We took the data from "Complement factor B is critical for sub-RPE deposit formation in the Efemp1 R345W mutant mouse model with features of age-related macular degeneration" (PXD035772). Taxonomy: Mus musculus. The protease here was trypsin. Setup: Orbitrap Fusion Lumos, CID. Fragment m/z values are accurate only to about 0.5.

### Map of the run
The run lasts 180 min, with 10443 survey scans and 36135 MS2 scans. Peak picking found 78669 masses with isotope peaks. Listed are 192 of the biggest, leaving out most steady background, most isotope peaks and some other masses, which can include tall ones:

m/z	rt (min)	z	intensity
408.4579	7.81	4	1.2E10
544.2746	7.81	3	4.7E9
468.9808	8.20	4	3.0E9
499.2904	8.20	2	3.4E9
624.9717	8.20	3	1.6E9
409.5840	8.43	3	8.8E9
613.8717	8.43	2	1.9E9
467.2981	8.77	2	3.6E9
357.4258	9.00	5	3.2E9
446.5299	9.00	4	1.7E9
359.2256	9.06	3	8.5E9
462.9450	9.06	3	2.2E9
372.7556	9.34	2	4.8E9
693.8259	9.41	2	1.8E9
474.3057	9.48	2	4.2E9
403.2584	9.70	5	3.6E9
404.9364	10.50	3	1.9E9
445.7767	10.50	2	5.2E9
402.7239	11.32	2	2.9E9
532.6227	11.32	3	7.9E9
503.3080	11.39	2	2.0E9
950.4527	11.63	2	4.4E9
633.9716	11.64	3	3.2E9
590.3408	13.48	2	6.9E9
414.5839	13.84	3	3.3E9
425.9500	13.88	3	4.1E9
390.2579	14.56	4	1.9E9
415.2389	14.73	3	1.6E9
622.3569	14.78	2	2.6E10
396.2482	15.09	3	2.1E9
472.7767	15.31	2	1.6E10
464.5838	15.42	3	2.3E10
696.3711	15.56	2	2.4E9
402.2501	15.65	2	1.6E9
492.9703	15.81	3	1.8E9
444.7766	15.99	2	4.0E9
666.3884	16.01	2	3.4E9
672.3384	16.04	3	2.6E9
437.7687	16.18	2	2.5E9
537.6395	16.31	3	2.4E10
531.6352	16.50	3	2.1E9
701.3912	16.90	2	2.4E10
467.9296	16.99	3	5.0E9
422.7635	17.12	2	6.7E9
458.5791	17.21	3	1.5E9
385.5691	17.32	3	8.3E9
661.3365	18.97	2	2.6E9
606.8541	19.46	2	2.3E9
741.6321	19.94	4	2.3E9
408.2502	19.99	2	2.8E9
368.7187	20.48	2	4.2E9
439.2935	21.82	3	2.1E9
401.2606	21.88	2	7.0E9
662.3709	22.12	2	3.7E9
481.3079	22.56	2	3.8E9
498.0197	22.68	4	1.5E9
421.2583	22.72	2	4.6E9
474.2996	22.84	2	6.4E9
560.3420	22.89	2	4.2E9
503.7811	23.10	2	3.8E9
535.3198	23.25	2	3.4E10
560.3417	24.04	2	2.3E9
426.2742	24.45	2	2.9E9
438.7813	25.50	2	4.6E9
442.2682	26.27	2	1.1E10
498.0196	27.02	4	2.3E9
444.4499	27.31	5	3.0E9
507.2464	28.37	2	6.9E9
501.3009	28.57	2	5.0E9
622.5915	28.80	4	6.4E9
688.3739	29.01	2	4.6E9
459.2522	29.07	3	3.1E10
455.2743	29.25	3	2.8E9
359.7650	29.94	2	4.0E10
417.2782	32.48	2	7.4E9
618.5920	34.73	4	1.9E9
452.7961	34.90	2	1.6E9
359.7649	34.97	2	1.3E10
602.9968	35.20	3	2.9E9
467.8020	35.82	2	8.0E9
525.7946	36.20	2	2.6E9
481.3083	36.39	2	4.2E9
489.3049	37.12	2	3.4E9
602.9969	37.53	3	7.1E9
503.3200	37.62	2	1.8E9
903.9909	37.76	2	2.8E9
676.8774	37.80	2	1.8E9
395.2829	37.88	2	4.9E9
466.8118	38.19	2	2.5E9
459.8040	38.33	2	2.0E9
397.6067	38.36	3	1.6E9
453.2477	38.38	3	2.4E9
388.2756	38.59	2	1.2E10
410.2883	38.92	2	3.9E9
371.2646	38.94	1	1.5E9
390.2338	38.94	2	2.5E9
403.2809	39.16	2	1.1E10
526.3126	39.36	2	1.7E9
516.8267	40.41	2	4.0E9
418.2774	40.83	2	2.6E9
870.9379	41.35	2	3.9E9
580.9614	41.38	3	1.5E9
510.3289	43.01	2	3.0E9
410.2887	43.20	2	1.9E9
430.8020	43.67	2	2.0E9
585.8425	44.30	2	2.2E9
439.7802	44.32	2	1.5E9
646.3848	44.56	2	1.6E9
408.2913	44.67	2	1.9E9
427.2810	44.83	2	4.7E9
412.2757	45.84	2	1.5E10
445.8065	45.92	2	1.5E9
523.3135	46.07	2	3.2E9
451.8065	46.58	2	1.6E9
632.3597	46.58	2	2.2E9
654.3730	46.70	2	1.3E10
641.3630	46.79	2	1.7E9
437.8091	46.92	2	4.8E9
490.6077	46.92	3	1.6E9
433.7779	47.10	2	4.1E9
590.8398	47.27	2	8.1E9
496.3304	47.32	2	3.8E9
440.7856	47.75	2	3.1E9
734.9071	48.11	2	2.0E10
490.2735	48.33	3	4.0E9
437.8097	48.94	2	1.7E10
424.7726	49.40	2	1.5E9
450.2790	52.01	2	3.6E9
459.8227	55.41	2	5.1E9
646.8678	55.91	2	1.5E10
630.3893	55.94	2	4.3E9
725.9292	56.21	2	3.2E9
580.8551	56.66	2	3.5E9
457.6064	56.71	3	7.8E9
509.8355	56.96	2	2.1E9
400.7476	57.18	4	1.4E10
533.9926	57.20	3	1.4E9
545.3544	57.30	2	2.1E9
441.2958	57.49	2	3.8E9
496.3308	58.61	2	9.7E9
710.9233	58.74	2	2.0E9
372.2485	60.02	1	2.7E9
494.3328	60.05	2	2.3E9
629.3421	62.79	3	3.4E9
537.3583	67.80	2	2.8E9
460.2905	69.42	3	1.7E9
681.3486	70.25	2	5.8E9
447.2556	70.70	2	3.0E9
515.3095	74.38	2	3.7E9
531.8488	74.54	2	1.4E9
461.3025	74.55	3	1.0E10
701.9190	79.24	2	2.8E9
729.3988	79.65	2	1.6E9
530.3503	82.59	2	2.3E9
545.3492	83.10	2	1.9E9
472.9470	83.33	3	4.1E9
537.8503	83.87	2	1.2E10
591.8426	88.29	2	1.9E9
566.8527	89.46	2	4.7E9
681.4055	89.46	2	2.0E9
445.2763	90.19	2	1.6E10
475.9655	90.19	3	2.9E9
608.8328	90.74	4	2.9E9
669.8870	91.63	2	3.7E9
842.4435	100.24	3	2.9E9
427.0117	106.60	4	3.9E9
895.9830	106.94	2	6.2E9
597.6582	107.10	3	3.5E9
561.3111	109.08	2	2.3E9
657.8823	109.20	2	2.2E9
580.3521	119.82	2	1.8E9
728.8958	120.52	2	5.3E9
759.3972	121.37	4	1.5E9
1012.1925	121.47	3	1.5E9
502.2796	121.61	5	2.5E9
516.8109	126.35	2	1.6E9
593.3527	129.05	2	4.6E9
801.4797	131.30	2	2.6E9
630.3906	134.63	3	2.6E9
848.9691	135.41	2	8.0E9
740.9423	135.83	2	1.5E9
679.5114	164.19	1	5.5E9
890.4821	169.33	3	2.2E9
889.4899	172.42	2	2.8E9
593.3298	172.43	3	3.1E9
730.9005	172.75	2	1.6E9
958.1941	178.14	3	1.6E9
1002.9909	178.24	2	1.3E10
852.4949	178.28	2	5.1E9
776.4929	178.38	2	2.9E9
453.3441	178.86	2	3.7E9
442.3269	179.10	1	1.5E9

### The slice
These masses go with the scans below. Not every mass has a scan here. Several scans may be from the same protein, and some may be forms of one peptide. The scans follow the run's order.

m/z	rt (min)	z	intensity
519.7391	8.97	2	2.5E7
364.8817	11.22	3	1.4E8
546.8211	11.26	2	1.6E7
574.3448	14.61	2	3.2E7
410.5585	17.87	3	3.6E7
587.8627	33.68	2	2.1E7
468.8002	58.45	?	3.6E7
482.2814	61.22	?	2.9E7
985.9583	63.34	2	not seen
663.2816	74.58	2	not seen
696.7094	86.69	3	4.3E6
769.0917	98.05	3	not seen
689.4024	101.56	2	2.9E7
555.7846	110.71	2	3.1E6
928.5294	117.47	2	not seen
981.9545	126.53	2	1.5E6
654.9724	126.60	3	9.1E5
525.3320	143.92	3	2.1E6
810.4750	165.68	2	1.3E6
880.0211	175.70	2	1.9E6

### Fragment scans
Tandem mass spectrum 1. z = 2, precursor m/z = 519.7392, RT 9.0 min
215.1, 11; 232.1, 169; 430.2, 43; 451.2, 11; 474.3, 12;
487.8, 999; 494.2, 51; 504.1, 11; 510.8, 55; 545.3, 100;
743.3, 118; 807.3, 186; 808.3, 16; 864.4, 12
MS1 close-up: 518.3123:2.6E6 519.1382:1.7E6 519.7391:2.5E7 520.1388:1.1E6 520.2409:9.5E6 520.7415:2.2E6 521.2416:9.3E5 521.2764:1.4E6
Peak assignments: y2 = 232.1 | y4 = 494.2 | b2 = 430.2 | b3 = 545.3 | b5 = 807.3 | b6 = 864.4 | y2-NH3 = 215.1 | precursor-H2O²⁺ = 510.8 | b5 13C = 808.3
First choice: (+229.16)-AEDM(+15.99)DGR
Assignment confidence: 0.99
Protein: Cadherin-related family member 1 (Cdhr1, Q8VHP6)

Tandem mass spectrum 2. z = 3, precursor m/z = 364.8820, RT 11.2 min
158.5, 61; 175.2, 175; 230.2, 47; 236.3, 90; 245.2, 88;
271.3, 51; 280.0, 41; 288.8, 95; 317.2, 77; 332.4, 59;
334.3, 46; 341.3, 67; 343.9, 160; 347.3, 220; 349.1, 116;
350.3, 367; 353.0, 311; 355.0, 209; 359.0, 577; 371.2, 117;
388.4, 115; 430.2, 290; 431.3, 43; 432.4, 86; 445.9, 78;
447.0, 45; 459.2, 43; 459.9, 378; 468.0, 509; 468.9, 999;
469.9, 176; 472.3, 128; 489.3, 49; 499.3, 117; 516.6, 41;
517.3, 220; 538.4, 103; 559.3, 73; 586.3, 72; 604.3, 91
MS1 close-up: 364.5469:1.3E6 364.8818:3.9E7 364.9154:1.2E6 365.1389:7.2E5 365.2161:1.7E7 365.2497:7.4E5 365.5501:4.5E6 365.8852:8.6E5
Peak assignments: y1 = 175.2 | y4²⁺ = 245.2 | y5²⁺ = 288.8 | y6²⁺ = 332.4 | b1 = 317.2 | b2 = 430.2 | b3 = 517.3 | b4 = 604.3 | b5²⁺ = 353.0 | b7²⁺ = 459.9 | y3-NH3 = 371.2 | y4-NH3 = 472.3 | y5-NH3 = 559.3 | b3-H2O = 499.3 | b4-H2O = 586.3 | precursor-H2O³⁺ = 359.0 | b2 13C = 431.3
First choice: (+229.16)-SLSSTGRR
Assignment confidence: 0.99
Protein: Fibrillin-1 (Fbn1, Q61554)

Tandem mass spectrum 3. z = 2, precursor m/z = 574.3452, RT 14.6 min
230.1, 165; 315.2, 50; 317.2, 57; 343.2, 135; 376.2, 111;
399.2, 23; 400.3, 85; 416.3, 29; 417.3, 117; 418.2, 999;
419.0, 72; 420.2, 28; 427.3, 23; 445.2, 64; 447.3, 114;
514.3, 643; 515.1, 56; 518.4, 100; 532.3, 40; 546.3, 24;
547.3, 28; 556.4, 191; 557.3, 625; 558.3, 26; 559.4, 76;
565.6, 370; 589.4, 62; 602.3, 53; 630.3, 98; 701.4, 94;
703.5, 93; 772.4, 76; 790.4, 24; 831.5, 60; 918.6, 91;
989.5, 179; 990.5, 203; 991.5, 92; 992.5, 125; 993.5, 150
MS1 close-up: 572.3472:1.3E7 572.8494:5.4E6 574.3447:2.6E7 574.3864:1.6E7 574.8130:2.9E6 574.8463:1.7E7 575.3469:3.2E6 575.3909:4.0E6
Peak assignments: y1 = 376.2 | y2 = 447.3 | y3 = 518.4 | y4 = 589.4 | y5 = 703.5 | y6 = 831.5 | y6²⁺ = 416.3 | b1 = 317.2 | b2 = 445.2 | b3 = 559.4 | b4 = 630.3 | b5 = 701.4 | b6 = 772.4 | b2-H2O = 427.3 | a2 = 417.3 | a4 = 602.3 | precursor-H2O²⁺ = 565.6
First choice: (+229.16)-SQNAAAK(+229.16)
Assignment confidence: 0.99
Protein: Large ribosomal subunit protein mL65 (Mrps30, Q9D0G0)

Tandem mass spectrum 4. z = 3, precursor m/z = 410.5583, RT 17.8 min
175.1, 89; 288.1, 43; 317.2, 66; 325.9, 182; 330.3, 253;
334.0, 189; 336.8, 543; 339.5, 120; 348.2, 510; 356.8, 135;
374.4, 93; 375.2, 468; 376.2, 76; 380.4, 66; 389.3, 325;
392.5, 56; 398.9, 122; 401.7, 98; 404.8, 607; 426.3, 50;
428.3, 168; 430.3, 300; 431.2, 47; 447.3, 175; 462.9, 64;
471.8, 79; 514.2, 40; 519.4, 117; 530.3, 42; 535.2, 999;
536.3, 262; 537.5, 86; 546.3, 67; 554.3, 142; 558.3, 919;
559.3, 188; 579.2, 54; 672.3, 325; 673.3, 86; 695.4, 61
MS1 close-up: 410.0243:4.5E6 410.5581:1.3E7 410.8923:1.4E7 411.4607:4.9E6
Peak assignments: y1 = 175.1 | y2 = 288.1 | y3 = 375.2 | y4 = 535.2 | y5 = 672.3 | y5²⁺ = 336.8 | b1 = 317.2 | b2 = 430.3 | b3 = 558.3 | b4 = 695.4 | b4²⁺ = 348.2 | b5²⁺ = 428.3 | b6²⁺ = 471.8 | b6-H2O²⁺ = 462.9 | b7-H2O²⁺ = 519.4 | a3 = 530.3 | precursor-H2O³⁺ = 404.8 | y3 13C = 376.2 | b2 13C = 431.2 | y4 13C = 536.3 | b3 13C = 559.3 | y5 13C = 673.3
First choice: (+229.16)-SIQHC(+57.02)SIR
Assignment confidence: 0.99
Protein: Fibrillin-1 (Fbn1, Q61554)

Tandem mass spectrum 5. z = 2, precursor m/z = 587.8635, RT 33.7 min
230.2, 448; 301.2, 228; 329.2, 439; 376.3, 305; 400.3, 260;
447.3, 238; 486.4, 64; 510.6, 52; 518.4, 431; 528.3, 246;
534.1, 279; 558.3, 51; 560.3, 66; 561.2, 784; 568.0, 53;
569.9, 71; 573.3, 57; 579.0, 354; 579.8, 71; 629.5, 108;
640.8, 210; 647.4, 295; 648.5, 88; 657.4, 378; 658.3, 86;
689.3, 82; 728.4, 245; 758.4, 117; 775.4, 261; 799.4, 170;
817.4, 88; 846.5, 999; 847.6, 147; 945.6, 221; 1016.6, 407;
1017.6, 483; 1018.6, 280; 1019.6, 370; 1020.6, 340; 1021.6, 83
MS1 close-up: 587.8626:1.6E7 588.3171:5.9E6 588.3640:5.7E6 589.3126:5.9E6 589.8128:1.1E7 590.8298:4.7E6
Peak assignments: y1 = 376.3 | y2 = 447.3 | y3 = 518.4 | y4 = 647.4 | y5 = 775.4 | y6 = 846.5 | b1 = 329.2 | b2 = 400.3 | b3 = 528.3 | b4 = 657.4 | b5 = 728.4 | b6 = 799.4 | y5-NH3 = 758.4 | a1 = 301.2 | precursor-H2O²⁺ = 579.0 | y4 13C = 648.5 | b4 13C = 658.3 | y6 13C = 847.6
First choice: (+229.16)-VAQEAAK(+229.16)
Assignment confidence: 0.99
Protein: Rhophilin-2 (Rhpn2, Q8BWR8)

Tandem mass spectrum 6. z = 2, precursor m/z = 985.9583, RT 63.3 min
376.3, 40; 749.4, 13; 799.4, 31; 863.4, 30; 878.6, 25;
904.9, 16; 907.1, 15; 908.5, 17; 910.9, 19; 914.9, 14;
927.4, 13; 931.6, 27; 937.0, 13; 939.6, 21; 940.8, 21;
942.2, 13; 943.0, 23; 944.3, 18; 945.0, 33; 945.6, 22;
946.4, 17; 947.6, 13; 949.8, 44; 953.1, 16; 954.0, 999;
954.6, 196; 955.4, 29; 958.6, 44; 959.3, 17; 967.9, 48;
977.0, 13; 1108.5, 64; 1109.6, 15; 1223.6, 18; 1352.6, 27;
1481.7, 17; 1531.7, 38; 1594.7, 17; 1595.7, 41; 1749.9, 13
Peak assignments: y1 = 376.3 | y4 = 749.4 | y5 = 878.6 | y7 = 1108.5 | y9 = 1352.6 | b5 = 863.4 | b11 = 1595.7 | y7 13C = 1109.6
First choice: (+229.16)-M(+15.99)IEEDTEEEEDK(+229.16)
Assignment confidence: 0.90
Protein: Complexin-3 (Cplx3, Q8R1B5)

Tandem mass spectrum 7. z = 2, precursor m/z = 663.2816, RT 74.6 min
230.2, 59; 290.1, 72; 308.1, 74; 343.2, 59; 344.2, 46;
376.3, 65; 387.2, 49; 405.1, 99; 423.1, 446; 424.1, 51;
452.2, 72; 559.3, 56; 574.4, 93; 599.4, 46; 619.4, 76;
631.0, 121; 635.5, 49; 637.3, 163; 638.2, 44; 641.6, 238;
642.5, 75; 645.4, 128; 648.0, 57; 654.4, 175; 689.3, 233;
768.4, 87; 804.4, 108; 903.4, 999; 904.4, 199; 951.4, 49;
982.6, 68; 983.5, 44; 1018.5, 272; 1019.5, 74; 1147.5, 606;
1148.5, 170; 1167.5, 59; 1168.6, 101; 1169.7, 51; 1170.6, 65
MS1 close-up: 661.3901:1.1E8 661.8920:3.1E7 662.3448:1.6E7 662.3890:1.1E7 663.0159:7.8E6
Peak assignments: y2 = 308.1 | y3 = 423.1 | y5 = 637.3 | b4 = 689.3 | b5 = 804.4 | b6 = 903.4 | b7 = 1018.5 | b8 = 1147.5 | y2-H2O = 290.1 | y3-H2O = 405.1 | precursor-H2O²⁺ = 654.4 | y3 13C = 424.1 | y5 13C = 638.2 | b6 13C = 904.4 | b7 13C = 1019.5 | b8 13C = 1148.5
First choice: (+229.16)-GEC(+57.02)IDVDEC(+57.02)
Assignment confidence: 0.99
Protein: Fibrillin-1 (Fbn1, Q61554)

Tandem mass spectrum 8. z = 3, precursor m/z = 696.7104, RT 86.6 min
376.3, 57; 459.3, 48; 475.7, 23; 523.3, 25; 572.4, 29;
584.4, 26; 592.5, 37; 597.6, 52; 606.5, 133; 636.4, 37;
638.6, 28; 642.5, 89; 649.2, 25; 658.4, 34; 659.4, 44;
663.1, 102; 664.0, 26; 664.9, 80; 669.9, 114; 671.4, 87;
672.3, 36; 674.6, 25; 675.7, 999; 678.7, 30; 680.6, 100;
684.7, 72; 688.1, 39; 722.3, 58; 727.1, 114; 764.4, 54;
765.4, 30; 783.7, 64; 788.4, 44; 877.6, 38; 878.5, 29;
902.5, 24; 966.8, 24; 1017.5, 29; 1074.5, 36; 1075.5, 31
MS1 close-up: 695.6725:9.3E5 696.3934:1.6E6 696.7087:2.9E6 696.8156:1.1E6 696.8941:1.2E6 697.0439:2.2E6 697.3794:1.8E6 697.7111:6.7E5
Peak assignments: y1 = 376.3 | y2 = 523.3 | y3 = 636.4 | y4 = 764.4 | y5 = 877.6 | b5 = 659.4 | b6 = 788.4 | b9 = 1074.5 | b10²⁺ = 606.5 | b11²⁺ = 663.1 | b12²⁺ = 727.1 | y4 13C = 765.4
First choice: (+229.16)-EGSVGEQGTHLQLM(+15.99)K(+229.16)
Assignment confidence: 0.90
Protein: Antigen peptide transporter 1 (Tap1, P21958)

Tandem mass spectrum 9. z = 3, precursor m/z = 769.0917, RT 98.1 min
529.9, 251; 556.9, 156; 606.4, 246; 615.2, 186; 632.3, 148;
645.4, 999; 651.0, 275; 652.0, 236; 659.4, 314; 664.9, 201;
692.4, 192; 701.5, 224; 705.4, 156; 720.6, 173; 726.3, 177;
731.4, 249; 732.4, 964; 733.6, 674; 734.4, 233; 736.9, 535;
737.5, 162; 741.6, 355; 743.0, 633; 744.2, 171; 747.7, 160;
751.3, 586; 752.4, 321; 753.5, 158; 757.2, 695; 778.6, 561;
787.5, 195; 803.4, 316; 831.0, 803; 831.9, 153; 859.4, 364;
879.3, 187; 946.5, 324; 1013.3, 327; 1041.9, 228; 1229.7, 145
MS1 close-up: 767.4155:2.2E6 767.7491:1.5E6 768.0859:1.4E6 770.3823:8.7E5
Peak assignments: y4 = 645.4 | y5 = 732.4 | y6 = 803.4 | b4 = 632.3 | b5 = 731.4 | b6 = 859.4 | b7 = 946.5 | b10 = 1229.7 | b10²⁺ = 615.2 | b11²⁺ = 651.0 | b12²⁺ = 701.5 | b14²⁺ = 787.5 | b15²⁺ = 831.0 | b16²⁺ = 879.3 | y9-H2O²⁺ = 529.9 | b9-H2O²⁺ = 556.9 | b10-H2O²⁺ = 606.4 | b12-H2O²⁺ = 692.4 | b13-H2O²⁺ = 743.0 | b14-H2O²⁺ = 778.6
First choice: (+229.16)-SESVVQSPSVATTASPATK(+229.16)
Assignment confidence: 0.90
Protein: Aminoacyl tRNA synthase complex-interacting multifunctional protein 1 (Aimp1, P31230)

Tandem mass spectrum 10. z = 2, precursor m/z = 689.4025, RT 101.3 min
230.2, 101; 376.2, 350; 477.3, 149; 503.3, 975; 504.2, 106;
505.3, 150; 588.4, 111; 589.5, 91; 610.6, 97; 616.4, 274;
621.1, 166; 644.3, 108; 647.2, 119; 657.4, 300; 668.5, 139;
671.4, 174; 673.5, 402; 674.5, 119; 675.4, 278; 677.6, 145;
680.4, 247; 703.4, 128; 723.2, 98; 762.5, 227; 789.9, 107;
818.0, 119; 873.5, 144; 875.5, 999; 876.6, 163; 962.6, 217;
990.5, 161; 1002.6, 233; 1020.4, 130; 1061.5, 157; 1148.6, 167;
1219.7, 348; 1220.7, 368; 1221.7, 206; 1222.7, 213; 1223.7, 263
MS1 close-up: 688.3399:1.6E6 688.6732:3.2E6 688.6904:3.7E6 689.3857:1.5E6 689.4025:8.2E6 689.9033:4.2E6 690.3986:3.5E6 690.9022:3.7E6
Peak assignments: y1 = 376.2 | y2 = 505.3 | y4 = 675.4 | y5 = 762.5 | y6 = 875.5 | y7 = 990.5 | y8 = 1061.5 | b3 = 503.3 | b4 = 616.4 | b5 = 703.4 | b7 = 873.5 | b8 = 1002.6 | a4 = 588.4 | precursor-H2O²⁺ = 680.4 | b3 13C = 504.2 | y6 13C = 876.6
First choice: (+229.16)-SADLSGLEK(+229.16)
Assignment confidence: 0.99
Protein: Laminin subunit beta-3 (Lamb3, Q61087)

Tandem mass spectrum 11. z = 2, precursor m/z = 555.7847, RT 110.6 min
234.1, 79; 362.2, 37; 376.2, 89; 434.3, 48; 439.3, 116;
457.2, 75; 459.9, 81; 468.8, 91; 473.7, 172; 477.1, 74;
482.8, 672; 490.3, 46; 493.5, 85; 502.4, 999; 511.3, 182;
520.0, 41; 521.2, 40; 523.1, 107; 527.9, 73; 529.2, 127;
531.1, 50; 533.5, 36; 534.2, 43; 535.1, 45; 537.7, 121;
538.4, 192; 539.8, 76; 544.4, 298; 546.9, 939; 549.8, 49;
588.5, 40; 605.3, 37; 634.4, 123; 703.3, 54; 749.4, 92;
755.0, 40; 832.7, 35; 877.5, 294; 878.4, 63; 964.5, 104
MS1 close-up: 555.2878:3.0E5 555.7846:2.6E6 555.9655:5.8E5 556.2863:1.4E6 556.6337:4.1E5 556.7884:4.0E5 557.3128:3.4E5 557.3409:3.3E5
Peak assignments: y3 = 234.1 | y4 = 362.2 | y5 = 477.1 | b2 = 434.3 | b4 = 634.4 | b5 = 749.4 | b6 = 877.5 | b7 = 964.5 | precursor-H2O²⁺ = 546.9 | b6 13C = 878.4
First choice: (+229.16)-GFSLDQSGA
Assignment confidence: 0.99
Protein: Fibrillin-1 (Fbn1, Q61554)

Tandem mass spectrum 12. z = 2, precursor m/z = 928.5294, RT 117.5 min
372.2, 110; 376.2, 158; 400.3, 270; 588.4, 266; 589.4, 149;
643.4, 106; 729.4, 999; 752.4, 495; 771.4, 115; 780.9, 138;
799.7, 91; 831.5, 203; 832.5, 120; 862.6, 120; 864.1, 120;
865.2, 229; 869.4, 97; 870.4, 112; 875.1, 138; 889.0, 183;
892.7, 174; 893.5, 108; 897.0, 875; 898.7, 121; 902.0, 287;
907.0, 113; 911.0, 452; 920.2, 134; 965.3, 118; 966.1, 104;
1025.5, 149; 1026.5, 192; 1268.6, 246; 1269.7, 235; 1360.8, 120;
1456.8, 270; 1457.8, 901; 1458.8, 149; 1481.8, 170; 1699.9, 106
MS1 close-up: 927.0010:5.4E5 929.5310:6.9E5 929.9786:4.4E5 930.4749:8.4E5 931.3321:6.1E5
Peak assignments: y1 = 376.2 | y3 = 588.4 | y5 = 831.5 | y11 = 1456.8 | b2 = 400.3 | b8 = 1025.5 | b10 = 1268.6 | a2 = 372.2 | y5 13C = 832.5 | b10 13C = 1269.7
First choice: (+229.16)-GLPPNTTDQDLVK(+229.16)
Assignment confidence: 0.90
Protein: RNA-binding motif, single-stranded-interacting protein 1 (Rbms1, Q91W59)

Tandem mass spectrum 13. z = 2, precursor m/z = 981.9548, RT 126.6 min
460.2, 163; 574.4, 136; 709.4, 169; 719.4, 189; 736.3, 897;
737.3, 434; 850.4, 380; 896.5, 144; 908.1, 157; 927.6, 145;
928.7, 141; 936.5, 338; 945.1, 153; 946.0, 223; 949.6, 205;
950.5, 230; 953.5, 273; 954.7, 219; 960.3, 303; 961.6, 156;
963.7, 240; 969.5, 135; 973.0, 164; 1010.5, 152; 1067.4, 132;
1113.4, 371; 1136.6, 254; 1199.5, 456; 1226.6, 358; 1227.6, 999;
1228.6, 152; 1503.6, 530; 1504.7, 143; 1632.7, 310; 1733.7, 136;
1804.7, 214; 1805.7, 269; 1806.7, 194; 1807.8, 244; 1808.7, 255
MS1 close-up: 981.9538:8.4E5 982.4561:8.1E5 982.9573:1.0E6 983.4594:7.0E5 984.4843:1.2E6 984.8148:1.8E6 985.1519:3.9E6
Peak assignments: y6 = 736.3 | y7 = 896.5 | y8 = 953.5 | y9 = 1113.4 | y10 = 1226.6 | y13 = 1503.6 | y14 = 1632.7 | b2 = 460.2 | b4 = 574.4 | b6 = 850.4 | b7 = 1010.5 | b8 = 1067.4 | b9 = 1227.6 | a5 = 709.4 | a9 = 1199.5 | b5-H2O or y6-NH3 = 719.4 | precursor-H2O²⁺ = 973.0 | b9 13C = 1228.6 | y13 13C = 1504.7
First choice: (+229.16)-TEGGYLC(+57.02)GC(+57.02)PPGYFR
Assignment confidence: 0.99
Protein: Fibrillin-1 (Fbn1, Q61554) (or a close relative)

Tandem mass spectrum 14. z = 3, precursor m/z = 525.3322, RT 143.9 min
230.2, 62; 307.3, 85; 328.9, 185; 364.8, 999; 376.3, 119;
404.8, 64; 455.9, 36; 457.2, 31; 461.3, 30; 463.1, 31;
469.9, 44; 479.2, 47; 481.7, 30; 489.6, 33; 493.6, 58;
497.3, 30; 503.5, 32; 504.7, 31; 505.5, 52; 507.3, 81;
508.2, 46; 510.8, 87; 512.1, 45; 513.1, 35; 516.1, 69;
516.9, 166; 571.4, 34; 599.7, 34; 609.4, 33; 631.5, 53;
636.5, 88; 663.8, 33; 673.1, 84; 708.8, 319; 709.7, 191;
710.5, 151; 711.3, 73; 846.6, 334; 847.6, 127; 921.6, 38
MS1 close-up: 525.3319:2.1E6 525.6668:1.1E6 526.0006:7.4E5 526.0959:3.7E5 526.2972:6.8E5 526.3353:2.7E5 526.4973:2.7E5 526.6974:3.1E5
Peak assignments: y1 = 376.3 | y3 = 636.5 | y5 = 846.6 | b3 = 457.2 | b4²⁺ = 307.3 | b5²⁺ = 364.8 | b7²⁺ = 469.9 | y5 13C = 847.6
First choice: (+229.16)-GGLRDPLIFK(+229.16)
Assignment confidence: 0.99
Protein: Lysine-specific demethylase 2A (Kdm2a, P59997)

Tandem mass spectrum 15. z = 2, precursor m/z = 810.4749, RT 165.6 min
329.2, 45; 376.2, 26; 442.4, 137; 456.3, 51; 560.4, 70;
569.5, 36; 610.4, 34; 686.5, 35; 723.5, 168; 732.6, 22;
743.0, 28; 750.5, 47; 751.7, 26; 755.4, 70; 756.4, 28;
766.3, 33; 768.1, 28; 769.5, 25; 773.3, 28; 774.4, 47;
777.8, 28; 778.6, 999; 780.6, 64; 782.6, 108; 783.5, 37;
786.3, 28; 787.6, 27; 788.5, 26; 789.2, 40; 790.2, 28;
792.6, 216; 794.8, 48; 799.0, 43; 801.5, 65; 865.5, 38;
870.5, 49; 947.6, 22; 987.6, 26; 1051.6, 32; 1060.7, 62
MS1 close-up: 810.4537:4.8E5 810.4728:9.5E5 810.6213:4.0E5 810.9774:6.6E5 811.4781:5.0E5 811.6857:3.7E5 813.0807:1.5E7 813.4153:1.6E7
Peak assignments: y1 = 376.2 | y5 = 750.5 | y6 = 865.5 | y8 = 1051.6 | b2 = 456.3 | b3 = 569.5 | b5 = 755.4 | b6 = 870.5 | precursor-H2O²⁺ = 801.5 | y5 13C = 751.7 | b5 13C = 756.4
First choice: (+229.16)-LLLADDM(+15.99)GLGK(+229.16)
Assignment confidence: 0.90
Protein: SWI/SNF-related matrix-associated actin-dependent regulator of chromatin subfamily A-like protein 1 (Smarcal1, Q8BJL0)

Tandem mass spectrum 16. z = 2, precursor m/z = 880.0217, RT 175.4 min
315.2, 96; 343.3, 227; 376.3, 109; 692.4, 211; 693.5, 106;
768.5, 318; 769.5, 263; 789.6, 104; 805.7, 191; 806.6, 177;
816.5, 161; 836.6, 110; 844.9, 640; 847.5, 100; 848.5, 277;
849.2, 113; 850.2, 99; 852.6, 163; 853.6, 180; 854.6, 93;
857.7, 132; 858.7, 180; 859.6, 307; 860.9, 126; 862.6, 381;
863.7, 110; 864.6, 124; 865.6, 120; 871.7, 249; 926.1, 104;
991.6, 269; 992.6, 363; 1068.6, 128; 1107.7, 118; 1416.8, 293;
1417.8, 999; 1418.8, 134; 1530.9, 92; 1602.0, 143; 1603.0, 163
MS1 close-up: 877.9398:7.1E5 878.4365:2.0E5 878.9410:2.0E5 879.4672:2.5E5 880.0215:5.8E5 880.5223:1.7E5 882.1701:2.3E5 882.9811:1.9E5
Peak assignments: y1 = 376.3 | y4 = 692.4 | y5 = 805.7 | y7 = 991.6 | y11 = 1416.8 | b1 = 343.3 | b5 = 768.5 | a1 = 315.2 | y4 13C = 693.5
First choice: (+229.16)-LPNVDSVLSQTK(+229.16)
Assignment confidence: 0.90
Protein: Laminin subunit beta-3 (Lamb3, Q61087)

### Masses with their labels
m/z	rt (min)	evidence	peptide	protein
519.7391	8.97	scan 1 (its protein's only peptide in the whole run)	(+229.16)-AEDM(+15.99)DGR	Cdhr1 (rests on one peptide)
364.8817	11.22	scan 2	(+229.16)-SLSSTGRR	Fbn1
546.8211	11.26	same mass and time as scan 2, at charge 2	(+229.16)-SLSSTGRR	Fbn1
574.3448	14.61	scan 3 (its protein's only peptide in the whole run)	(+229.16)-SQNAAAK(+229.16)	Mrps30 (rests on one peptide)
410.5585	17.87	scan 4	(+229.16)-SIQHC(+57.02)SIR	Fbn1
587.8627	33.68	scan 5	(+229.16)-VAQEAAK(+229.16)	Rhpn2
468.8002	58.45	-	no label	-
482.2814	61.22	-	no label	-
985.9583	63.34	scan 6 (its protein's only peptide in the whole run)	(+229.16)-M(+15.99)IEEDTEEEEDK(+229.16)	Cplx3 (rests on one peptide)
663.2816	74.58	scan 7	(+229.16)-GEC(+57.02)IDVDEC(+57.02)	Fbn1
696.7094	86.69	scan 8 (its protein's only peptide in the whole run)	(+229.16)-EGSVGEQGTHLQLM(+15.99)K(+229.16)	Tap1 (rests on one peptide)
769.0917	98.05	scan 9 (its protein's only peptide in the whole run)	(+229.16)-SESVVQSPSVATTASPATK(+229.16)	Aimp1 (rests on one peptide)
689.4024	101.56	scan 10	(+229.16)-SADLSGLEK(+229.16)	Lamb3
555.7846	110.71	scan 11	(+229.16)-GFSLDQSGA	Fbn1
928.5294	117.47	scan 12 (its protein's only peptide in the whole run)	(+229.16)-GLPPNTTDQDLVK(+229.16)	Rbms1 (rests on one peptide)
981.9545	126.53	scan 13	(+229.16)-TEGGYLC(+57.02)GC(+57.02)PPGYFR	Fbn1 (or a close relative)
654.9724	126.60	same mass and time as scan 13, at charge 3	(+229.16)-TEGGYLC(+57.02)GC(+57.02)PPGYFR	Fbn1 (or a close relative)
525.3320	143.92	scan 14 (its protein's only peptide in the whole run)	(+229.16)-GGLRDPLIFK(+229.16)	Kdm2a (rests on one peptide)
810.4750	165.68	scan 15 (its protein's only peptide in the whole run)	(+229.16)-LLLADDM(+15.99)GLGK(+229.16)	Smarcal1 (rests on one peptide)
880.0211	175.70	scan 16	(+229.16)-LPNVDSVLSQTK(+229.16)	Lamb3

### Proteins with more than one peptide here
- Scans 2, 4, 7, 11 and 13: 5 peptides of Fibrillin-1 (Fbn1, Q61554). These scans cover residues 115-122, 488-496, 2047-2054, 2557-2565 and 2668-2682 of its 2873 residues. 1 of the peptides could also come from a close relative.
- Scans 10 and 16: 2 peptides of Laminin subunit beta-3 (Lamb3, Q61087). These scans cover residues 938-949 and 1140-1148 of its 1168 residues.